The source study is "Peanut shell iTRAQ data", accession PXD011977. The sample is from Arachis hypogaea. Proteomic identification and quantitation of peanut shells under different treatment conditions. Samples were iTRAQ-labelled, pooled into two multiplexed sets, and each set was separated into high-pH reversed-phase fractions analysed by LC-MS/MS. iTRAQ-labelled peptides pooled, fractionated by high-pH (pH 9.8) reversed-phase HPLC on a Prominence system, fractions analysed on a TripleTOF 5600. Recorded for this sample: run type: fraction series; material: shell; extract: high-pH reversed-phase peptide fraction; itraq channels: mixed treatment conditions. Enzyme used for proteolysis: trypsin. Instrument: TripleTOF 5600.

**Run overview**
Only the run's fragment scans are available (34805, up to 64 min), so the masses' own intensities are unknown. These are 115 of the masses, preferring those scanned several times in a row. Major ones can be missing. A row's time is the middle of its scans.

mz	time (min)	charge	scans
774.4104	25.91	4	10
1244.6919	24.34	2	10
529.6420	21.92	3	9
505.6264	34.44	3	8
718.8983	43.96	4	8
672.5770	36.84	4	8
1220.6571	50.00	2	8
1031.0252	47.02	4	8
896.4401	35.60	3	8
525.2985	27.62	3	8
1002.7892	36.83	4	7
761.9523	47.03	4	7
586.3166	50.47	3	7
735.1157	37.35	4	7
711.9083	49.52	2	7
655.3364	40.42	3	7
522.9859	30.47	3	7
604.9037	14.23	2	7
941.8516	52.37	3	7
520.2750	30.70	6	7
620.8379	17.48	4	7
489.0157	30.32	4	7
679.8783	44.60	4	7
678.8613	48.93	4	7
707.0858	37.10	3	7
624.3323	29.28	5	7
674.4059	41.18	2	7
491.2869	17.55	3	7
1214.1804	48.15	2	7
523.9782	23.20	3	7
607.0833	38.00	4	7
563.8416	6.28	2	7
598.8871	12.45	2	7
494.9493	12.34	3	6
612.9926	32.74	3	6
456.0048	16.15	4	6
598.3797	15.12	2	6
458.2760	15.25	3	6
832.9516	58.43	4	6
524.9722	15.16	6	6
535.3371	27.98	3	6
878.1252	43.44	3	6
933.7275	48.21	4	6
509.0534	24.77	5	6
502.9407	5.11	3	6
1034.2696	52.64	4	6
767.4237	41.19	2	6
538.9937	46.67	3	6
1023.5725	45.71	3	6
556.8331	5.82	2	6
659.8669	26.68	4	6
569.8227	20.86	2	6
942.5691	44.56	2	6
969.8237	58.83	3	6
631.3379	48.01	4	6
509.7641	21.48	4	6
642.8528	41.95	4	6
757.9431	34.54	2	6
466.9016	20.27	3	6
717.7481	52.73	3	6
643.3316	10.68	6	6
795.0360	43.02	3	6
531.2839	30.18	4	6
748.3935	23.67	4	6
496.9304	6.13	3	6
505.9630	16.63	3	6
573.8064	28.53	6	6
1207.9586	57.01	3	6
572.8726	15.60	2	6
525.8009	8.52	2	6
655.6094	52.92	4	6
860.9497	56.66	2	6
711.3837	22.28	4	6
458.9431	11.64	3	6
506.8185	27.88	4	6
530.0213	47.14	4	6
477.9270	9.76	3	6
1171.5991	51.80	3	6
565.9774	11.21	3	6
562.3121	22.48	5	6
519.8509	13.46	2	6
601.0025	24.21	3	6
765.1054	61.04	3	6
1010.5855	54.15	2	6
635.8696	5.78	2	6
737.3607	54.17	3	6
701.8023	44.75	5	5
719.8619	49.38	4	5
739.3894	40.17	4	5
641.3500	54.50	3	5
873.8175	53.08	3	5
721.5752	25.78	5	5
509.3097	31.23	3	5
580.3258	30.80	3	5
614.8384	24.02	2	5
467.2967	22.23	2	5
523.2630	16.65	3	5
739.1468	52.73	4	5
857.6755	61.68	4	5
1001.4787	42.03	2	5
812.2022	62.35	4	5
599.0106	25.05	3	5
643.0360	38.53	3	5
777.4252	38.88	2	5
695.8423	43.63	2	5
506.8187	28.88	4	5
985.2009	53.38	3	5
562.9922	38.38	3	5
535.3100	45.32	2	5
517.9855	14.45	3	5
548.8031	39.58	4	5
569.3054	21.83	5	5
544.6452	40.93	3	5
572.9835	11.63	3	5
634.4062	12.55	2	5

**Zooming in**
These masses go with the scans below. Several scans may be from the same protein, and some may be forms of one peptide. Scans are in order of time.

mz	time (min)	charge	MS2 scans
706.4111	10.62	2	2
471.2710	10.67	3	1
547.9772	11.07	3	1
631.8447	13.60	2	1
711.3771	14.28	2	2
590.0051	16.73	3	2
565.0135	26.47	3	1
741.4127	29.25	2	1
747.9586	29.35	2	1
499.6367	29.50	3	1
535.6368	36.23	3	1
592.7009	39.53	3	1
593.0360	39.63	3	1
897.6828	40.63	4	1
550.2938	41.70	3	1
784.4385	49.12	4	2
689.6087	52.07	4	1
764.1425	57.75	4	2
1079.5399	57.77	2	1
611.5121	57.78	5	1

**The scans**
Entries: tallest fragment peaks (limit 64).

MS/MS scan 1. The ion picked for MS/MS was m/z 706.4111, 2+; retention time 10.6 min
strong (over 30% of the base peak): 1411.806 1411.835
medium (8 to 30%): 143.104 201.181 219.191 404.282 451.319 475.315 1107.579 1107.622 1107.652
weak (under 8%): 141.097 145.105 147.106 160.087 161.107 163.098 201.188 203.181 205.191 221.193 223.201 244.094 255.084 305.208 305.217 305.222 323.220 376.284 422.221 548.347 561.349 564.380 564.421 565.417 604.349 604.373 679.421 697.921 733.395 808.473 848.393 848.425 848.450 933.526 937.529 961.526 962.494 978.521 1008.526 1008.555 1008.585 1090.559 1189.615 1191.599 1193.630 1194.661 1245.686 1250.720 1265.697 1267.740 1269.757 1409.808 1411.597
First choice: [iTRAQ8plex]-VAEEDLK[iTRAQ8plex]
Certainty: firm
Could also be: none close
Source protein: 3-hydroxy-3-methylglutaryl coenzyme A reductase (Ahy_A07g031576, A0A445C4E1)
Marked peaks: 376.284 [a1]; 404.282 [b1]; 451.319 [y1]; 475.315 [b2]; 604.349 [b3]; 679.421 [y3]; 733.395 [b4]; 808.473 [y4]; 848.425 [b5]; 933.526 [a6]; 937.529 [y5]; 961.526 [b6]; 1008.555 [y6]; 1411.835 [precursor]

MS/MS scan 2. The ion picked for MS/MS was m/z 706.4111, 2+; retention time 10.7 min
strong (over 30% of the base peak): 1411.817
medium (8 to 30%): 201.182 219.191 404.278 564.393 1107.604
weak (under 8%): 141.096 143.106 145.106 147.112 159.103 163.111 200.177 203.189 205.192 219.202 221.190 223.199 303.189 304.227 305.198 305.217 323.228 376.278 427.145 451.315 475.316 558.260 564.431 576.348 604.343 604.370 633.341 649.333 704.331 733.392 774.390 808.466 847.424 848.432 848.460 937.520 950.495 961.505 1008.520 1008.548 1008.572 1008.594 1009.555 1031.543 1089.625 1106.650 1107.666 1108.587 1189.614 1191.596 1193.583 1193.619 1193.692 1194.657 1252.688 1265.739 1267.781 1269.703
Same precursor as scan 1 and at about the same time. Recurring here: that scan's b2, b4, b5, b6, y1, y4, y5 and y6.
First choice: [iTRAQ8plex]-VAEEDLK[iTRAQ8plex]
Certainty: firm
Could also be: none close
Source protein: 3-hydroxy-3-methylglutaryl coenzyme A reductase (Ahy_A07g031576, A0A445C4E1)
Marked peaks: 376.278 [a1]; 404.278 [b1]; 451.315 [y1]; 475.316 [b2]; 564.393 [y2]; 604.370 [b3]; 733.392 [b4]; 808.466 [y4]; 848.432 [b5]; 937.520 [y5]; 961.505 [b6]; 1008.548 [y6]; 1411.817 [precursor]

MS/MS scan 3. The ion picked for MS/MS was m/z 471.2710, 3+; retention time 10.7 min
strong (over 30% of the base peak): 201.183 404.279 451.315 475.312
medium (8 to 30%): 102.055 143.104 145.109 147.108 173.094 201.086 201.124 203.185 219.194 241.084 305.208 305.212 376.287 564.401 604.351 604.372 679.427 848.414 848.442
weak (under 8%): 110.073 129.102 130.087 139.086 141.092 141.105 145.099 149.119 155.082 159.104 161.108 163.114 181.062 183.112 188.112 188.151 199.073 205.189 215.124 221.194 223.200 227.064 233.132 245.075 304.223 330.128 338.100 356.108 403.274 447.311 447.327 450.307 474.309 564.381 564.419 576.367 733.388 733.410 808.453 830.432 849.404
Same neutral mass as scan 1, in a different charge state and at about the same time. Shared peaks include scan 1's b1, b2, b3, b4, b5, y1 and y3.
First choice: [iTRAQ8plex]-VAEEDLK[iTRAQ8plex]
Certainty: firm
Could also be: none close
Source protein: 3-hydroxy-3-methylglutaryl coenzyme A reductase (Ahy_A07g031576, A0A445C4E1)
Marked peaks: 102.055 [immonium E]; 201.086 [int. AE]; 227.064 [int. ED-H2O]; 245.075 [int. ED]; 305.212 [whole tag]; 330.128 [int. AEE]; 376.287 [a1]; 404.279 [b1]; 447.327 [a2]; 451.315 [y1]; 475.312 [b2]; 564.401 [y2]; 576.367 [a3]; 604.351 [b3]; 679.427 [y3]; 733.410 [b4]; 830.432 [b5-H2O]; 848.442 [b5]

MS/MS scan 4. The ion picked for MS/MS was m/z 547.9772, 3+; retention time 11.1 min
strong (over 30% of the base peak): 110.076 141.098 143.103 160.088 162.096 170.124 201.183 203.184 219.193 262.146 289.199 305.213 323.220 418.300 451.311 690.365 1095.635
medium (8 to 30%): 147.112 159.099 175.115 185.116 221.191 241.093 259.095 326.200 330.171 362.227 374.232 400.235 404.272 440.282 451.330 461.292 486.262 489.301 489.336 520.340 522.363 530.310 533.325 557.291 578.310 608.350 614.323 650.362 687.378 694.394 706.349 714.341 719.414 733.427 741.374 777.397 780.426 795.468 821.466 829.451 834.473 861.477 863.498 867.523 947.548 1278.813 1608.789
First choice: not identified

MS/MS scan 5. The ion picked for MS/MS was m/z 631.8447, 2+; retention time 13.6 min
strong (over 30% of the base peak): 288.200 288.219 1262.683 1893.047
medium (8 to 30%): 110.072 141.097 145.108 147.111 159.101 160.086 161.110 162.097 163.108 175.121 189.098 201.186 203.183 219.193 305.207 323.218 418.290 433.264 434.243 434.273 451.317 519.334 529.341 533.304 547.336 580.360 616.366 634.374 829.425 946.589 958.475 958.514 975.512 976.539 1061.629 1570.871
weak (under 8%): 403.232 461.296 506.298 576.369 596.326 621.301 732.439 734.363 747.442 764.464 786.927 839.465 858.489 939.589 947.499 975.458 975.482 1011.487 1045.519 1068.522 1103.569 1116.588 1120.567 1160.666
First choice: [iTRAQ8plex]-EISPEDIR
Certainty: fair
Could also be: none close
Source protein: Protein EMSY-LIKE (DS421_19g646380, A0A6B9V8K6), if the peptide is right
Marked peaks: 175.121 [y1]; 288.200 [y2]; 403.232 [y3]; 519.334 [a2]; 547.336 [b2]; 616.366 [b3-H2O]; 634.374 [b3]; 829.425 [y7]; 947.499 [a6]; 975.482 [b6]; 1262.683 [precursor]

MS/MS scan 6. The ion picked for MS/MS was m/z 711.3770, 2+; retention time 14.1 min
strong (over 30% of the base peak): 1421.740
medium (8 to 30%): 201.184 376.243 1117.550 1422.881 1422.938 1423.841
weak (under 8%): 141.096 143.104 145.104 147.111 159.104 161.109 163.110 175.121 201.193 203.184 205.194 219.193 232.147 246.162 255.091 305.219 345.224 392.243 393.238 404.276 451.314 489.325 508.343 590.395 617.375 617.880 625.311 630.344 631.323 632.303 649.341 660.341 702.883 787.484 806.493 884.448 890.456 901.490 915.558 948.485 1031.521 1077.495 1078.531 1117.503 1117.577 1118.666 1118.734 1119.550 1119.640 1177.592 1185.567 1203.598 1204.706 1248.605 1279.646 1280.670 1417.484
First choice: [iTRAQ8plex]-SEQLGEELGR
Certainty: good
Could also be: none close
Source protein: Ornithine aminotransferase (Ahy_A03g010236, A0A445DM37)
Marked peaks: 175.121 [y1]; 345.224 [y3]; 392.243 [b1]; 631.323 [b3-H2O]; 649.341 [b3]; 660.341 [y6]; 884.448 [y8-NH3]; 901.490 [y8]; 948.485 [b6]

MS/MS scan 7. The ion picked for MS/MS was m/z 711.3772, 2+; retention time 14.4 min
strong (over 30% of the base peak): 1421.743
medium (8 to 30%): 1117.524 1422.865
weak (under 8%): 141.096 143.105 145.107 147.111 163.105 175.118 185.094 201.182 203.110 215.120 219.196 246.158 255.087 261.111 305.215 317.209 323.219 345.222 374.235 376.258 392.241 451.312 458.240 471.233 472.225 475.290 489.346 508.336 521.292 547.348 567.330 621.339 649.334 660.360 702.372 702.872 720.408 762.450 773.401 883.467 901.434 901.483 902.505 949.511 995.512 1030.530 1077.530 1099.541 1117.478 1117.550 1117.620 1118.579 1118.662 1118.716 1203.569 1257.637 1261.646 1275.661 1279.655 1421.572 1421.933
Same precursor as scan 6 and at about the same time. Shared peaks include scan 6's b1, b3, y1, y3 and y8.
First choice: [iTRAQ8plex]-SEQLGEELGR
Certainty: good
Could also be: none close
Source protein: Ornithine aminotransferase (Ahy_A03g010236, A0A445DM37)
Marked peaks: 175.118 [y1]; 345.222 [y3]; 392.241 [b1]; 521.292 [b2]; 621.339 [a3]; 649.334 [b3]; 702.372 [precursor-H2O(2+)]; 702.872 [precursor-NH3(2+)]; 773.401 [y7]; 883.467 [y8-H2O]; 901.483 [y8]; 1030.530 [y9]; 1077.530 [b7]; 1421.743 [precursor]

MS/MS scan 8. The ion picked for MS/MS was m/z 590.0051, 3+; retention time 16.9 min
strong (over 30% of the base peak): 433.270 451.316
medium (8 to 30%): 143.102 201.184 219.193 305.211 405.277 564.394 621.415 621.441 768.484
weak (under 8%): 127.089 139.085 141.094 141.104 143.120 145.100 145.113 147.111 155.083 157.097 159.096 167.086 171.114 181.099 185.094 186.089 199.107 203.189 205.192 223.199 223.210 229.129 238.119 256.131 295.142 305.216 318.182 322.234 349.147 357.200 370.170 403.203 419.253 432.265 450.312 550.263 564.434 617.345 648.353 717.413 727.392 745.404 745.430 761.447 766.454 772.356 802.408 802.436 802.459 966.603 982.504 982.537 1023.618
First choice: [iTRAQ8plex]-QPSQGPTFGIK[iTRAQ8plex]
Certainty: firm
Could also be: none close
Source protein: Formate--tetrahydrofolate ligase (Ahy_A09g041768, A0A445BDW2)
Marked peaks: 199.107 [int. PT]; 305.211 [whole tag]; 370.170 [int. PSQG]; 405.277 [a1]; 433.270 [b1]; 451.316 [y1]; 564.394 [y2]; 617.345 [b3]; 621.415 [y3]; 717.413 [a4]; 727.392 [b4-H2O]; 745.404 [b4]; 768.484 [y4]; 802.436 [b5]; 966.603 [y6]; 982.537 [b7-H2O]; 1023.618 [y7]

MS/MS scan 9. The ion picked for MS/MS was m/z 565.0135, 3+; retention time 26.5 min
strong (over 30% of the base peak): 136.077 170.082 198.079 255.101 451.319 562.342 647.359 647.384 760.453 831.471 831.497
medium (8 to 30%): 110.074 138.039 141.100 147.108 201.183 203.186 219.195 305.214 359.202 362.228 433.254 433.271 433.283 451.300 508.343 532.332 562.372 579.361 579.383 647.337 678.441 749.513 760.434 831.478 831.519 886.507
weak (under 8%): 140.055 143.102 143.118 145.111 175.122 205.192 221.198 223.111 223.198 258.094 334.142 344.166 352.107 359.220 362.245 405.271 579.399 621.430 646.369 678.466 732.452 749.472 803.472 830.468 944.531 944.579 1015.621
First choice: [iTRAQ8plex]-GAVDLAIAVQK[iTRAQ8plex]
Certainty: firm
Could also be: none close
Source protein: Formate--tetrahydrofolate ligase (Ahy_A09g041768, A0A445BDW2)
Marked peaks: 305.214 [whole tag]; 362.228 [b1]; 405.271 [a2]; 433.271 [b2]; 451.319 [y1]; 532.332 [b3]; 562.342 [y2-NH3]; 579.383 [y2]; 647.359 [b4]; 678.441 [y3]; 732.452 [y4-NH3]; 749.472 [y4]; 760.453 [b5]; 831.497 [b6]; 944.579 [b7]; 1015.621 [b8]

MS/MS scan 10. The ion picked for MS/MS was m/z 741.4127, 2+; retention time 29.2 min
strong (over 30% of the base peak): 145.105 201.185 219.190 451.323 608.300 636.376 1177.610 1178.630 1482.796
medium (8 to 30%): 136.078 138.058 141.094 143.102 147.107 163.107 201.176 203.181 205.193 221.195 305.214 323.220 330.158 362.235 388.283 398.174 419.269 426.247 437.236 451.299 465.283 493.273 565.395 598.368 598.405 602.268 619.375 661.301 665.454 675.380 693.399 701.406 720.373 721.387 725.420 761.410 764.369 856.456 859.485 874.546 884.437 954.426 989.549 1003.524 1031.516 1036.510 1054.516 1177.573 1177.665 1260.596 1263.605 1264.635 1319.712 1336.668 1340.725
First choice: [iTRAQ8plex]-GMDLYFK[iTRAQ8plex]
Certainty: firm
Could also be: none close
Source protein: Puromycin-sensitive aminopeptidase (Ahy_A03g012627, A0A445DU18)
Marked peaks: 136.078 [immonium Y]; 305.214 [whole tag]; 362.235 [b1]; 451.323 [y1]; 465.283 [a2]; 493.273 [b2]; 608.300 [b3]; 721.387 [b4]; 856.456 [a5]; 874.546 [y4]; 884.437 [b5]; 989.549 [y5]; 1003.524 [a6]; 1031.516 [b6]

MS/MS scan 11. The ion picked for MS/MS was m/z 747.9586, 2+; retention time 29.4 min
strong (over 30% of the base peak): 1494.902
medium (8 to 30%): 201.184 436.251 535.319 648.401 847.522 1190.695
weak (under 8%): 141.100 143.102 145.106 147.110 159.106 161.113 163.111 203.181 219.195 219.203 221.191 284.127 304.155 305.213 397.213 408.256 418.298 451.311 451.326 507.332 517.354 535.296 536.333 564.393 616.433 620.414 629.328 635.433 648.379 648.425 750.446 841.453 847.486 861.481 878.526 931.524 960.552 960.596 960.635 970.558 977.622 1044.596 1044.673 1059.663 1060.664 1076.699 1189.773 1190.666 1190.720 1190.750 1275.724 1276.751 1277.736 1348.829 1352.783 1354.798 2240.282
First choice: [iTRAQ8plex]-MVIPDALK[iTRAQ8plex]
Certainty: firm
Could also be: none close
Source protein: 60S ribosomal protein (Ahy_A02g006405, A0A445E9P2)
Marked peaks: 305.213 [whole tag]; 408.256 [a1]; 436.251 [b1]; 451.311 [y1]; 507.332 [a2]; 535.319 [b2]; 564.393 [y2]; 620.414 [a3]; 635.433 [y3]; 648.401 [b3]; 847.522 [y5]; 931.524 [b6]; 960.596 [y6]; 1044.596 [b7]; 1059.663 [y7]; 1494.902 [precursor]

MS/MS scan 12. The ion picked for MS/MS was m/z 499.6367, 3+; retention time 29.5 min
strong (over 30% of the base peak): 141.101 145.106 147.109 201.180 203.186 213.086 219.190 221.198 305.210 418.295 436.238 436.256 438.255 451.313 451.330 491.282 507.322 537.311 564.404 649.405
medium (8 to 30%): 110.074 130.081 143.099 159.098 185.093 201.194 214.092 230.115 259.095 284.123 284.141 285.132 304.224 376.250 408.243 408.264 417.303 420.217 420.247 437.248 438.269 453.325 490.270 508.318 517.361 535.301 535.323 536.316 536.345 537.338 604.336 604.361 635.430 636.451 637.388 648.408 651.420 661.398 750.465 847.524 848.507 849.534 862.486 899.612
First choice: [iTRAQ8plex]-MVIPDALK[iTRAQ8plex] via the M+2 peak
Certainty: firm
Could also be: none close
Source protein: 60S ribosomal protein (Ahy_A02g006405, A0A445E9P2)
Marked peaks: 284.123 [int. PDA]; 408.264 [a1]; 436.256 [b1]; 451.313 [y1]; 507.322 [a2]; 535.323 [b2]; 564.404 [y2]; 635.430 [y3]; 648.408 [b3]; 750.465 [y4]; 847.524 [y5]

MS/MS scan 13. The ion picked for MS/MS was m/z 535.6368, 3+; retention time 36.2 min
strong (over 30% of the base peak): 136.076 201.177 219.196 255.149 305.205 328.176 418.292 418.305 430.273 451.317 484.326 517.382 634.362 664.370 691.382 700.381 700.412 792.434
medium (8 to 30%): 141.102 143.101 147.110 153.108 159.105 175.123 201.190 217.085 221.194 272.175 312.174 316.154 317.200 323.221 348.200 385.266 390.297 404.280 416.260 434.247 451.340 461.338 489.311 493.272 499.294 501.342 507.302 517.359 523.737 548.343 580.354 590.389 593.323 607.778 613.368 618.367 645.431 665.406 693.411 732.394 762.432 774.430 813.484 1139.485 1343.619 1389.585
First choice: [iTRAQ8plex]-LTDGTLSEVLPR
Certainty: firm
Could also be: none close
Source protein: CBS domain-containing protein (Ahy_A01g000941, A0A445ELY7)
Marked peaks: 255.149 [y2-NH3]; 272.175 [y2]; 390.297 [a1]; 418.292 [b1]; 484.326 [y4]; 501.342 [b2-H2O]; 613.368 [y5]; 634.362 [b3]; 691.382 [b4]; 700.412 [y6]; 774.430 [b5-H2O]; 792.434 [b5]; 813.484 [y7]

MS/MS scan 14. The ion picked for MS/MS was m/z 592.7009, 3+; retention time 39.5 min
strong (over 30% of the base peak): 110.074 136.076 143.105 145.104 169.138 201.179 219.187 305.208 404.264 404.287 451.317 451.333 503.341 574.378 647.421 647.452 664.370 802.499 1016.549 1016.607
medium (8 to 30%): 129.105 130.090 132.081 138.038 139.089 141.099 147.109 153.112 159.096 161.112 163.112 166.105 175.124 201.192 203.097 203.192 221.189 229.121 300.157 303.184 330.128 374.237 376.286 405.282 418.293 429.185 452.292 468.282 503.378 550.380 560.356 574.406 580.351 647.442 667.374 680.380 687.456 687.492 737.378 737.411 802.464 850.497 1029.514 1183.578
First choice: [iTRAQ8plex]-VVALDVDLPVK[iTRAQ8plex]
Certainty: firm
Could also be: none close
Source protein: CBS domain-containing protein (Ahy_A01g000941, A0A445ELY7)
Marked peaks: 300.157 [int. ALD]; 330.128 [int. DVD]; 376.286 [a1]; 404.287 [b1]; 451.317 [y1]; 503.341 [b2]; 550.380 [y2]; 574.378 [b3]; 647.442 [y3]; 802.499 [b5]; 1016.607 [b7]

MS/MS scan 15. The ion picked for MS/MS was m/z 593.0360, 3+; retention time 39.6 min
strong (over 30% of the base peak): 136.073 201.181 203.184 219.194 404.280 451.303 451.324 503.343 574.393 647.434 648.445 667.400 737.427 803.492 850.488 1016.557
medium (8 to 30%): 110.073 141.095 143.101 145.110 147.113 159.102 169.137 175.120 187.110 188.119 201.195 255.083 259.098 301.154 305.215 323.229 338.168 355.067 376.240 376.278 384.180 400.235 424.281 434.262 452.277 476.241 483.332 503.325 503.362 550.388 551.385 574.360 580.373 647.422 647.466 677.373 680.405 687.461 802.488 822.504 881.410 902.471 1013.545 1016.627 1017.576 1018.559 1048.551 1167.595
First choice: [iTRAQ8plex]-VVALDVDLPVK[iTRAQ8plex] via the M+1 peak
Certainty: firm
Could also be: none close
Source protein: CBS domain-containing protein (Ahy_A01g000941, A0A445ELY7)
Marked peaks: 404.280 [b1]; 451.324 [y1]; 503.343 [b2]; 550.388 [y2]; 574.393 [b3]; 647.434 [y3]; 687.461 [b4]; 802.488 [b5]; 803.492 [b5 iso1]

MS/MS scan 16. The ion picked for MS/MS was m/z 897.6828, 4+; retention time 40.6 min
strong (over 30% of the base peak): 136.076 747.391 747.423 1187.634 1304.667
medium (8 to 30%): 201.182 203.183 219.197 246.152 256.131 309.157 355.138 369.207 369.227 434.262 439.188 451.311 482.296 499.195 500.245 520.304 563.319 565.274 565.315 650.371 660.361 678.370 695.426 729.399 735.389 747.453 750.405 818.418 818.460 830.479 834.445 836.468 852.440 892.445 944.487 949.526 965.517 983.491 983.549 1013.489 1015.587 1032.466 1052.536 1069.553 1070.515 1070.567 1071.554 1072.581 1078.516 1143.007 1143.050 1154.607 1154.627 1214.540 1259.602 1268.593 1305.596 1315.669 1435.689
First choice: [iTRAQ8plex]-EMIGTFSPQTEPYTHEMPEETTPSGIFAR
Certainty: good
Could also be: none close
Source protein: Rho GDP-dissociation inhibitor (Ahy_A04g021128, A0A445DJH0)
Marked peaks: 136.076 [immonium Y]; 246.152 [y2]; 434.262 [b1]; 650.371 [y6]; 660.361 [b3-H2O]; 678.370 [b3]; 729.399 [y7-H2O]; 747.423 [y7]; 818.460 [b5-H2O]; 830.479 [y8-H2O]; 836.468 [b5]; 949.526 [y9]; 965.517 [b6-H2O]; 983.549 [b6]; 1052.536 [b7-H2O]; 1070.567 [b7]; 1259.602 [y22(2+)]; 1304.667 [y12]; 1435.689 [y13]

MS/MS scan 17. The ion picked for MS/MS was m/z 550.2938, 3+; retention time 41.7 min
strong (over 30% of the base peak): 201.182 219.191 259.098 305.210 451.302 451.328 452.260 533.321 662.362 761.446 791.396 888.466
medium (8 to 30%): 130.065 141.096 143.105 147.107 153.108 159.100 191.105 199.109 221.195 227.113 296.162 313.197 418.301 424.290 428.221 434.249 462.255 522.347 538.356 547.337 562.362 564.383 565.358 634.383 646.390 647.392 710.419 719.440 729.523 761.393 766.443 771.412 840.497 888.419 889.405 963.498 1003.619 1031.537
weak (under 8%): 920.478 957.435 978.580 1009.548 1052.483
First choice: [iTRAQ8plex]-LDIDPESITWR
Certainty: firm
Could also be: none close
Source protein: Formate--tetrahydrofolate ligase (Ahy_A09g041768, A0A445BDW2)
Marked peaks: 418.301 [b1]; 462.255 [y3]; 533.321 [b2]; 662.362 [y5]; 761.446 [b4]; 791.396 [y6]; 840.497 [b5-H2O]; 888.466 [y7]

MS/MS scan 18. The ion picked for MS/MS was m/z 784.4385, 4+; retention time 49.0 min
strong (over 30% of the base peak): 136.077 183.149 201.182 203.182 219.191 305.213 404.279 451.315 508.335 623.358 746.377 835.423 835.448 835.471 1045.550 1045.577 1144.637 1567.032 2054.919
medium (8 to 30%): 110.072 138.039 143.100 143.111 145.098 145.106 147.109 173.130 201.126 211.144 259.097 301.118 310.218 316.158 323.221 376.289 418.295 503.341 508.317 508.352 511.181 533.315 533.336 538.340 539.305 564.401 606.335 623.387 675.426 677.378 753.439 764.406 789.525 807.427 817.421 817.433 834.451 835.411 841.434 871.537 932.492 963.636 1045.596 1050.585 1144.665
First choice: [iTRAQ8plex]-VEGSSAPLVLDGQDLSLVSIQVN[Deamidated]GK[iTRAQ8plex]
Certainty: good
Could also be: none close
Source protein: Puromycin-sensitive aminopeptidase (Ahy_A03g012627, A0A445DU18)
Marked peaks: 305.213 [whole tag]; 376.289 [a1]; 404.279 [b1]; 451.315 [y1]; 508.335 [y2]; 533.315 [b2]; 606.335 [y3-NH3]; 623.358 [y3]; 677.378 [b4]; 764.406 [b5]; 817.433 [b6-H2O]; 835.448 [b6]; 932.492 [b7]; 1045.577 [b8]; 1050.585 [y7]; 1144.665 [b9]

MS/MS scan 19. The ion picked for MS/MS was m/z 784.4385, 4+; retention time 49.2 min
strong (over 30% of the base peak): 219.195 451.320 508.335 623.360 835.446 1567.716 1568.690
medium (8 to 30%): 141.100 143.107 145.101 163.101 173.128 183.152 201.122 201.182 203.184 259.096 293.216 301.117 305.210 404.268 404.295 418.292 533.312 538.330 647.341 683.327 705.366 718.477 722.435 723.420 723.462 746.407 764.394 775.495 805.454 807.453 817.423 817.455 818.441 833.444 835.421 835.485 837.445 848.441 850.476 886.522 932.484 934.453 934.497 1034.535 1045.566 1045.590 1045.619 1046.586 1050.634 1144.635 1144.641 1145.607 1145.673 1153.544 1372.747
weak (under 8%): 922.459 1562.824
The same precursor as scan 18 and at about the same time. Recurring here: scan 18's b5, b6, b7, b8, b9, y1, y2 and y3.
First choice: [iTRAQ8plex]-VEGSSAPLVLDGQDLSLVSIQVN[Deamidated]GK[iTRAQ8plex]
Certainty: good
Could also be: none close
Source protein: Puromycin-sensitive aminopeptidase (Ahy_A03g012627, A0A445DU18)
Marked peaks: 305.210 [whole tag]; 451.320 [y1]; 508.335 [y2]; 533.312 [b2]; 623.360 [y3]; 722.435 [y4]; 723.420 [y11-NH3(2+)]; 746.407 [b5-H2O]; 764.394 [b5]; 817.423 [b6-H2O]; 833.444 [y5-NH3]; 835.446 [b6]; 850.476 [y5]; 932.484 [b7]; 1045.590 [b8]; 1144.641 [b9]; 1372.747 [b11]

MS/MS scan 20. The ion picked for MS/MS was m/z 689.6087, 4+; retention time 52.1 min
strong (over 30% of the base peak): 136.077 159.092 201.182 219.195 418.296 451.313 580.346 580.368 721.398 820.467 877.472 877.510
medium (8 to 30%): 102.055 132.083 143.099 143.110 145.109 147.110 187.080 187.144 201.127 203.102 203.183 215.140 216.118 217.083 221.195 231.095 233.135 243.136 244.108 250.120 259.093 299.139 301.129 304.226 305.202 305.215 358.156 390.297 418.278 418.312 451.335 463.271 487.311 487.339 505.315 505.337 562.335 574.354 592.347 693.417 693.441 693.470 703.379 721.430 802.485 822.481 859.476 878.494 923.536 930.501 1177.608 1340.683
First choice: [iTRAQ8plex]-LSSEVGWNYYDTITELEK[iTRAQ8plex]
Certainty: firm
Could also be: none close
Source protein: 60S ribosomal protein (Ahy_A02g006405, A0A445E9P2)
Marked peaks: 102.055 [immonium E]; 136.077 [immonium Y]; 159.092 [immonium W]; 187.144 [int. TI-CO]; 203.102 [int. TE-CO]; 215.140 [int. TI]; 231.095 [int. TE]; 244.108 [int. GW]; 301.129 [int. WN]; 390.297 [a1]; 418.296 [b1]; 451.313 [y1]; 487.311 [b2-H2O]; 505.337 [b2]; 574.354 [b3-H2O]; 580.368 [y2]; 693.441 [y3]; 703.379 [b4-H2O]; 721.398 [b4]; 820.467 [b5]; 822.481 [y4]; 859.476 [b6-H2O]; 877.510 [b6]; 923.536 [y5]; 1177.608 [b8]; 1340.683 [b9]

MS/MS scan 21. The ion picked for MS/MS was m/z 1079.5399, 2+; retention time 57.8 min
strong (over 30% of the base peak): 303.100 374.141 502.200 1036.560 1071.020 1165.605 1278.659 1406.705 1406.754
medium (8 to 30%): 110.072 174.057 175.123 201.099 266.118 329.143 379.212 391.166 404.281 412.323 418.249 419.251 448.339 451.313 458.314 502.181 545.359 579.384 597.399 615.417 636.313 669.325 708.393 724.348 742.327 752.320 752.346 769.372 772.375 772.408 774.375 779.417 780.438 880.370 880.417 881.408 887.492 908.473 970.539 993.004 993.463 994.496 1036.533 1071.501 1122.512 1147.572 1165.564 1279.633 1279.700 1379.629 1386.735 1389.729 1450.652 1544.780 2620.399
First choice: [Acetyl]-MEAQIHQLEQEAYSAVLR
Certainty: firm
Could also be: none close
Source protein: Protein EMSY-LIKE (DS421_19g646380, A0A6B9V8K6)
Marked peaks: 110.072 [immonium H]; 174.057 [b1]; 303.100 [b2]; 329.143 [int. EAQ]; 374.141 [b3]; 458.314 [y4]; 502.200 [b4]; 708.393 [y6]; 752.346 [b6]; 772.408 [y13(2+)]; 908.473 [y8]; 993.004 [y17(2+)]; 993.463 [b8]; 1036.533 [y9]; 1071.020 [precursor-NH3(2+)]; 1122.512 [b9]; 1147.572 [y10-H2O]; 1165.605 [y10]; 1278.659 [y11]; 1379.629 [b11]; 1406.705 [y12]; 1450.652 [b12]

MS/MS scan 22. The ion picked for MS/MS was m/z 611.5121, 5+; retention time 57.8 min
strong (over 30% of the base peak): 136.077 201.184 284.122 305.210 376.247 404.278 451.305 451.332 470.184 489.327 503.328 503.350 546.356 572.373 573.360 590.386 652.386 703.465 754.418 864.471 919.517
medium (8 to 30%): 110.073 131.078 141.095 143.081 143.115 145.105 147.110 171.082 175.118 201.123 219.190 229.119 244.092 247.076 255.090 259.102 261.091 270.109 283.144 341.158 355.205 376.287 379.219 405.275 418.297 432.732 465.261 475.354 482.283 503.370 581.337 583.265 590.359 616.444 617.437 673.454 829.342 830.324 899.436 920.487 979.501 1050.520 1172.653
First choice: [iTRAQ8plex]-AITLPGEGEIMDLMEVADPDAVHAVR
Certainty: good
Could also be: none close
Source protein: Puromycin-sensitive aminopeptidase (Ahy_A03g012627, A0A445DU18)
Marked peaks: 110.073 [immonium H]; 175.118 [y1]; 244.092 [int. GEG]; 284.122 [int. PGE]; 305.210 [whole tag]; 376.247 [b1]; 432.732 [y8(2+)]; 465.261 [y4-NH3]; 470.184 [int. PGEGE]; 482.283 [y4]; 489.327 [b2]; 572.373 [b3-H2O]; 590.386 [b3]; 652.386 [y6]; 703.465 [b4]; 864.471 [y8]; 979.501 [y9]; 1050.520 [y10]; 1172.653 [b9]

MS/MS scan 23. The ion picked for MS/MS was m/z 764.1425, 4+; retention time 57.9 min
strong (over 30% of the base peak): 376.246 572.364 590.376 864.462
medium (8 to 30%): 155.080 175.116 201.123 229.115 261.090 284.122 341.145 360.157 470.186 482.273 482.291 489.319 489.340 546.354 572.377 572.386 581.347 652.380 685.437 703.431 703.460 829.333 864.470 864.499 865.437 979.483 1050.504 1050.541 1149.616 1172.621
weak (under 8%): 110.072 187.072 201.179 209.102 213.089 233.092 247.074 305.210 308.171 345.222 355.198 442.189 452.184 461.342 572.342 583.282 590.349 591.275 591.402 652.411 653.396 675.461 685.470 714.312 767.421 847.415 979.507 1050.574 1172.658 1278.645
Same neutral mass as scan 22, in a different charge state and at about the same time. Shared peaks include that scan's b4, b9, y1, y4, y6, y8, y9 and y10.
First choice: [iTRAQ8plex]-AITLPGEGEIMDLMEVADPDAVHAVR
Certainty: firm
Could also be: none close
Source protein: Puromycin-sensitive aminopeptidase (Ahy_A03g012627, A0A445DU18)
Marked peaks: 110.072 [immonium H]; 175.116 [y1]; 284.122 [int. PGE]; 308.171 [int. AVH]; 341.145 [int. PGEG]; 345.222 [y3]; 360.157 [int. IMD]; 376.246 [b1]; 461.342 [a2]; 470.186 [int. PGEGE]; 482.291 [y4]; 489.340 [b2]; 572.377 [b3-H2O]; 581.347 [y5]; 590.376 [b3]; 652.380 [y6]; 703.460 [b4]; 767.421 [y7]; 864.470 [y8]; 979.507 [y9]; 1050.541 [y10]; 1149.616 [y11]; 1172.658 [b9]; 1278.645 [y12]

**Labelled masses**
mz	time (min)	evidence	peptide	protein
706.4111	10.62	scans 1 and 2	[iTRAQ8plex]-VAEEDLK[iTRAQ8plex]	3-hydroxy-3-methylglutaryl coenzyme A reductase (A0A445C4E1)
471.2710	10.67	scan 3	[iTRAQ8plex]-VAEEDLK[iTRAQ8plex]	3-hydroxy-3-methylglutaryl coenzyme A reductase (A0A445C4E1)
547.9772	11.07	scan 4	no label	-
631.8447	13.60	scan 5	[iTRAQ8plex]-EISPEDIR (uncertain)	Protein EMSY-LIKE (A0A6B9V8K6), if the peptide is right
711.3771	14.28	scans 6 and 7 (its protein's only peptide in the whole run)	[iTRAQ8plex]-SEQLGEELGR	Ornithine aminotransferase (A0A445DM37) (rests on one peptide)
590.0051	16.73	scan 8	[iTRAQ8plex]-QPSQGPTFGIK[iTRAQ8plex]	Formate--tetrahydrofolate ligase (A0A445BDW2)
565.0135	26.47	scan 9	[iTRAQ8plex]-GAVDLAIAVQK[iTRAQ8plex]	Formate--tetrahydrofolate ligase (A0A445BDW2)
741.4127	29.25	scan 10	[iTRAQ8plex]-GMDLYFK[iTRAQ8plex]	Puromycin-sensitive aminopeptidase (A0A445DU18)
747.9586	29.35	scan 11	[iTRAQ8plex]-MVIPDALK[iTRAQ8plex]	60S ribosomal protein (A0A445E9P2)
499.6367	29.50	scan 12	[iTRAQ8plex]-MVIPDALK[iTRAQ8plex] via the M+2 peak	60S ribosomal protein (A0A445E9P2)
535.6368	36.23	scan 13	[iTRAQ8plex]-LTDGTLSEVLPR	CBS domain-containing protein (A0A445ELY7)
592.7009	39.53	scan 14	[iTRAQ8plex]-VVALDVDLPVK[iTRAQ8plex]	CBS domain-containing protein (A0A445ELY7)
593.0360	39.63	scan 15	[iTRAQ8plex]-VVALDVDLPVK[iTRAQ8plex] via the M+1 peak	CBS domain-containing protein (A0A445ELY7)
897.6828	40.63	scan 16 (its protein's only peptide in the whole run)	[iTRAQ8plex]-EMIGTFSPQTEPYTHEMPEETTPSGIFAR	Rho GDP-dissociation inhibitor (A0A445DJH0) (rests on one peptide)
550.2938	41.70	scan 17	[iTRAQ8plex]-LDIDPESITWR	Formate--tetrahydrofolate ligase (A0A445BDW2)
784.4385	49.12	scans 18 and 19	[iTRAQ8plex]-VEGSSAPLVLDGQDLSLVSIQVN[Deamidated]GK[iTRAQ8plex]	Puromycin-sensitive aminopeptidase (A0A445DU18)
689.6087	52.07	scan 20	[iTRAQ8plex]-LSSEVGWNYYDTITELEK[iTRAQ8plex]	60S ribosomal protein (A0A445E9P2)
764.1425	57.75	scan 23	[iTRAQ8plex]-AITLPGEGEIMDLMEVADPDAVHAVR	Puromycin-sensitive aminopeptidase (A0A445DU18)
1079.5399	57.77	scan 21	[Acetyl]-MEAQIHQLEQEAYSAVLR	Protein EMSY-LIKE (A0A6B9V8K6)
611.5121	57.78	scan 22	[iTRAQ8plex]-AITLPGEGEIMDLMEVADPDAVHAVR	Puromycin-sensitive aminopeptidase (A0A445DU18)

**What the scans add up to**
- Scans 8, 9 and 17: 3 peptides of Formate--tetrahydrofolate ligase (Ahy_A09g041768, A0A445BDW2). These scans cover residues 111-121, 222-232 and 495-505 of its 636 residues.
- Scans 10, 18, 19, 22 and 23: 3 peptides of Puromycin-sensitive aminopeptidase (Ahy_A03g012627, A0A445DU18). These scans cover residues 139-163, 541-547 and 767-792 of its 1022 residues.
- Scans 11, 12 and 20: 2 peptides of 60S ribosomal protein (Ahy_A02g006405, A0A445E9P2). These scans cover residues 123-130 and 146-163 of its 206 residues.
- Scans 13, 14 and 15: 2 peptides of CBS domain-containing protein (Ahy_A01g000941, A0A445ELY7). These scans cover residues 143-154 and 186-196 of its 499 residues.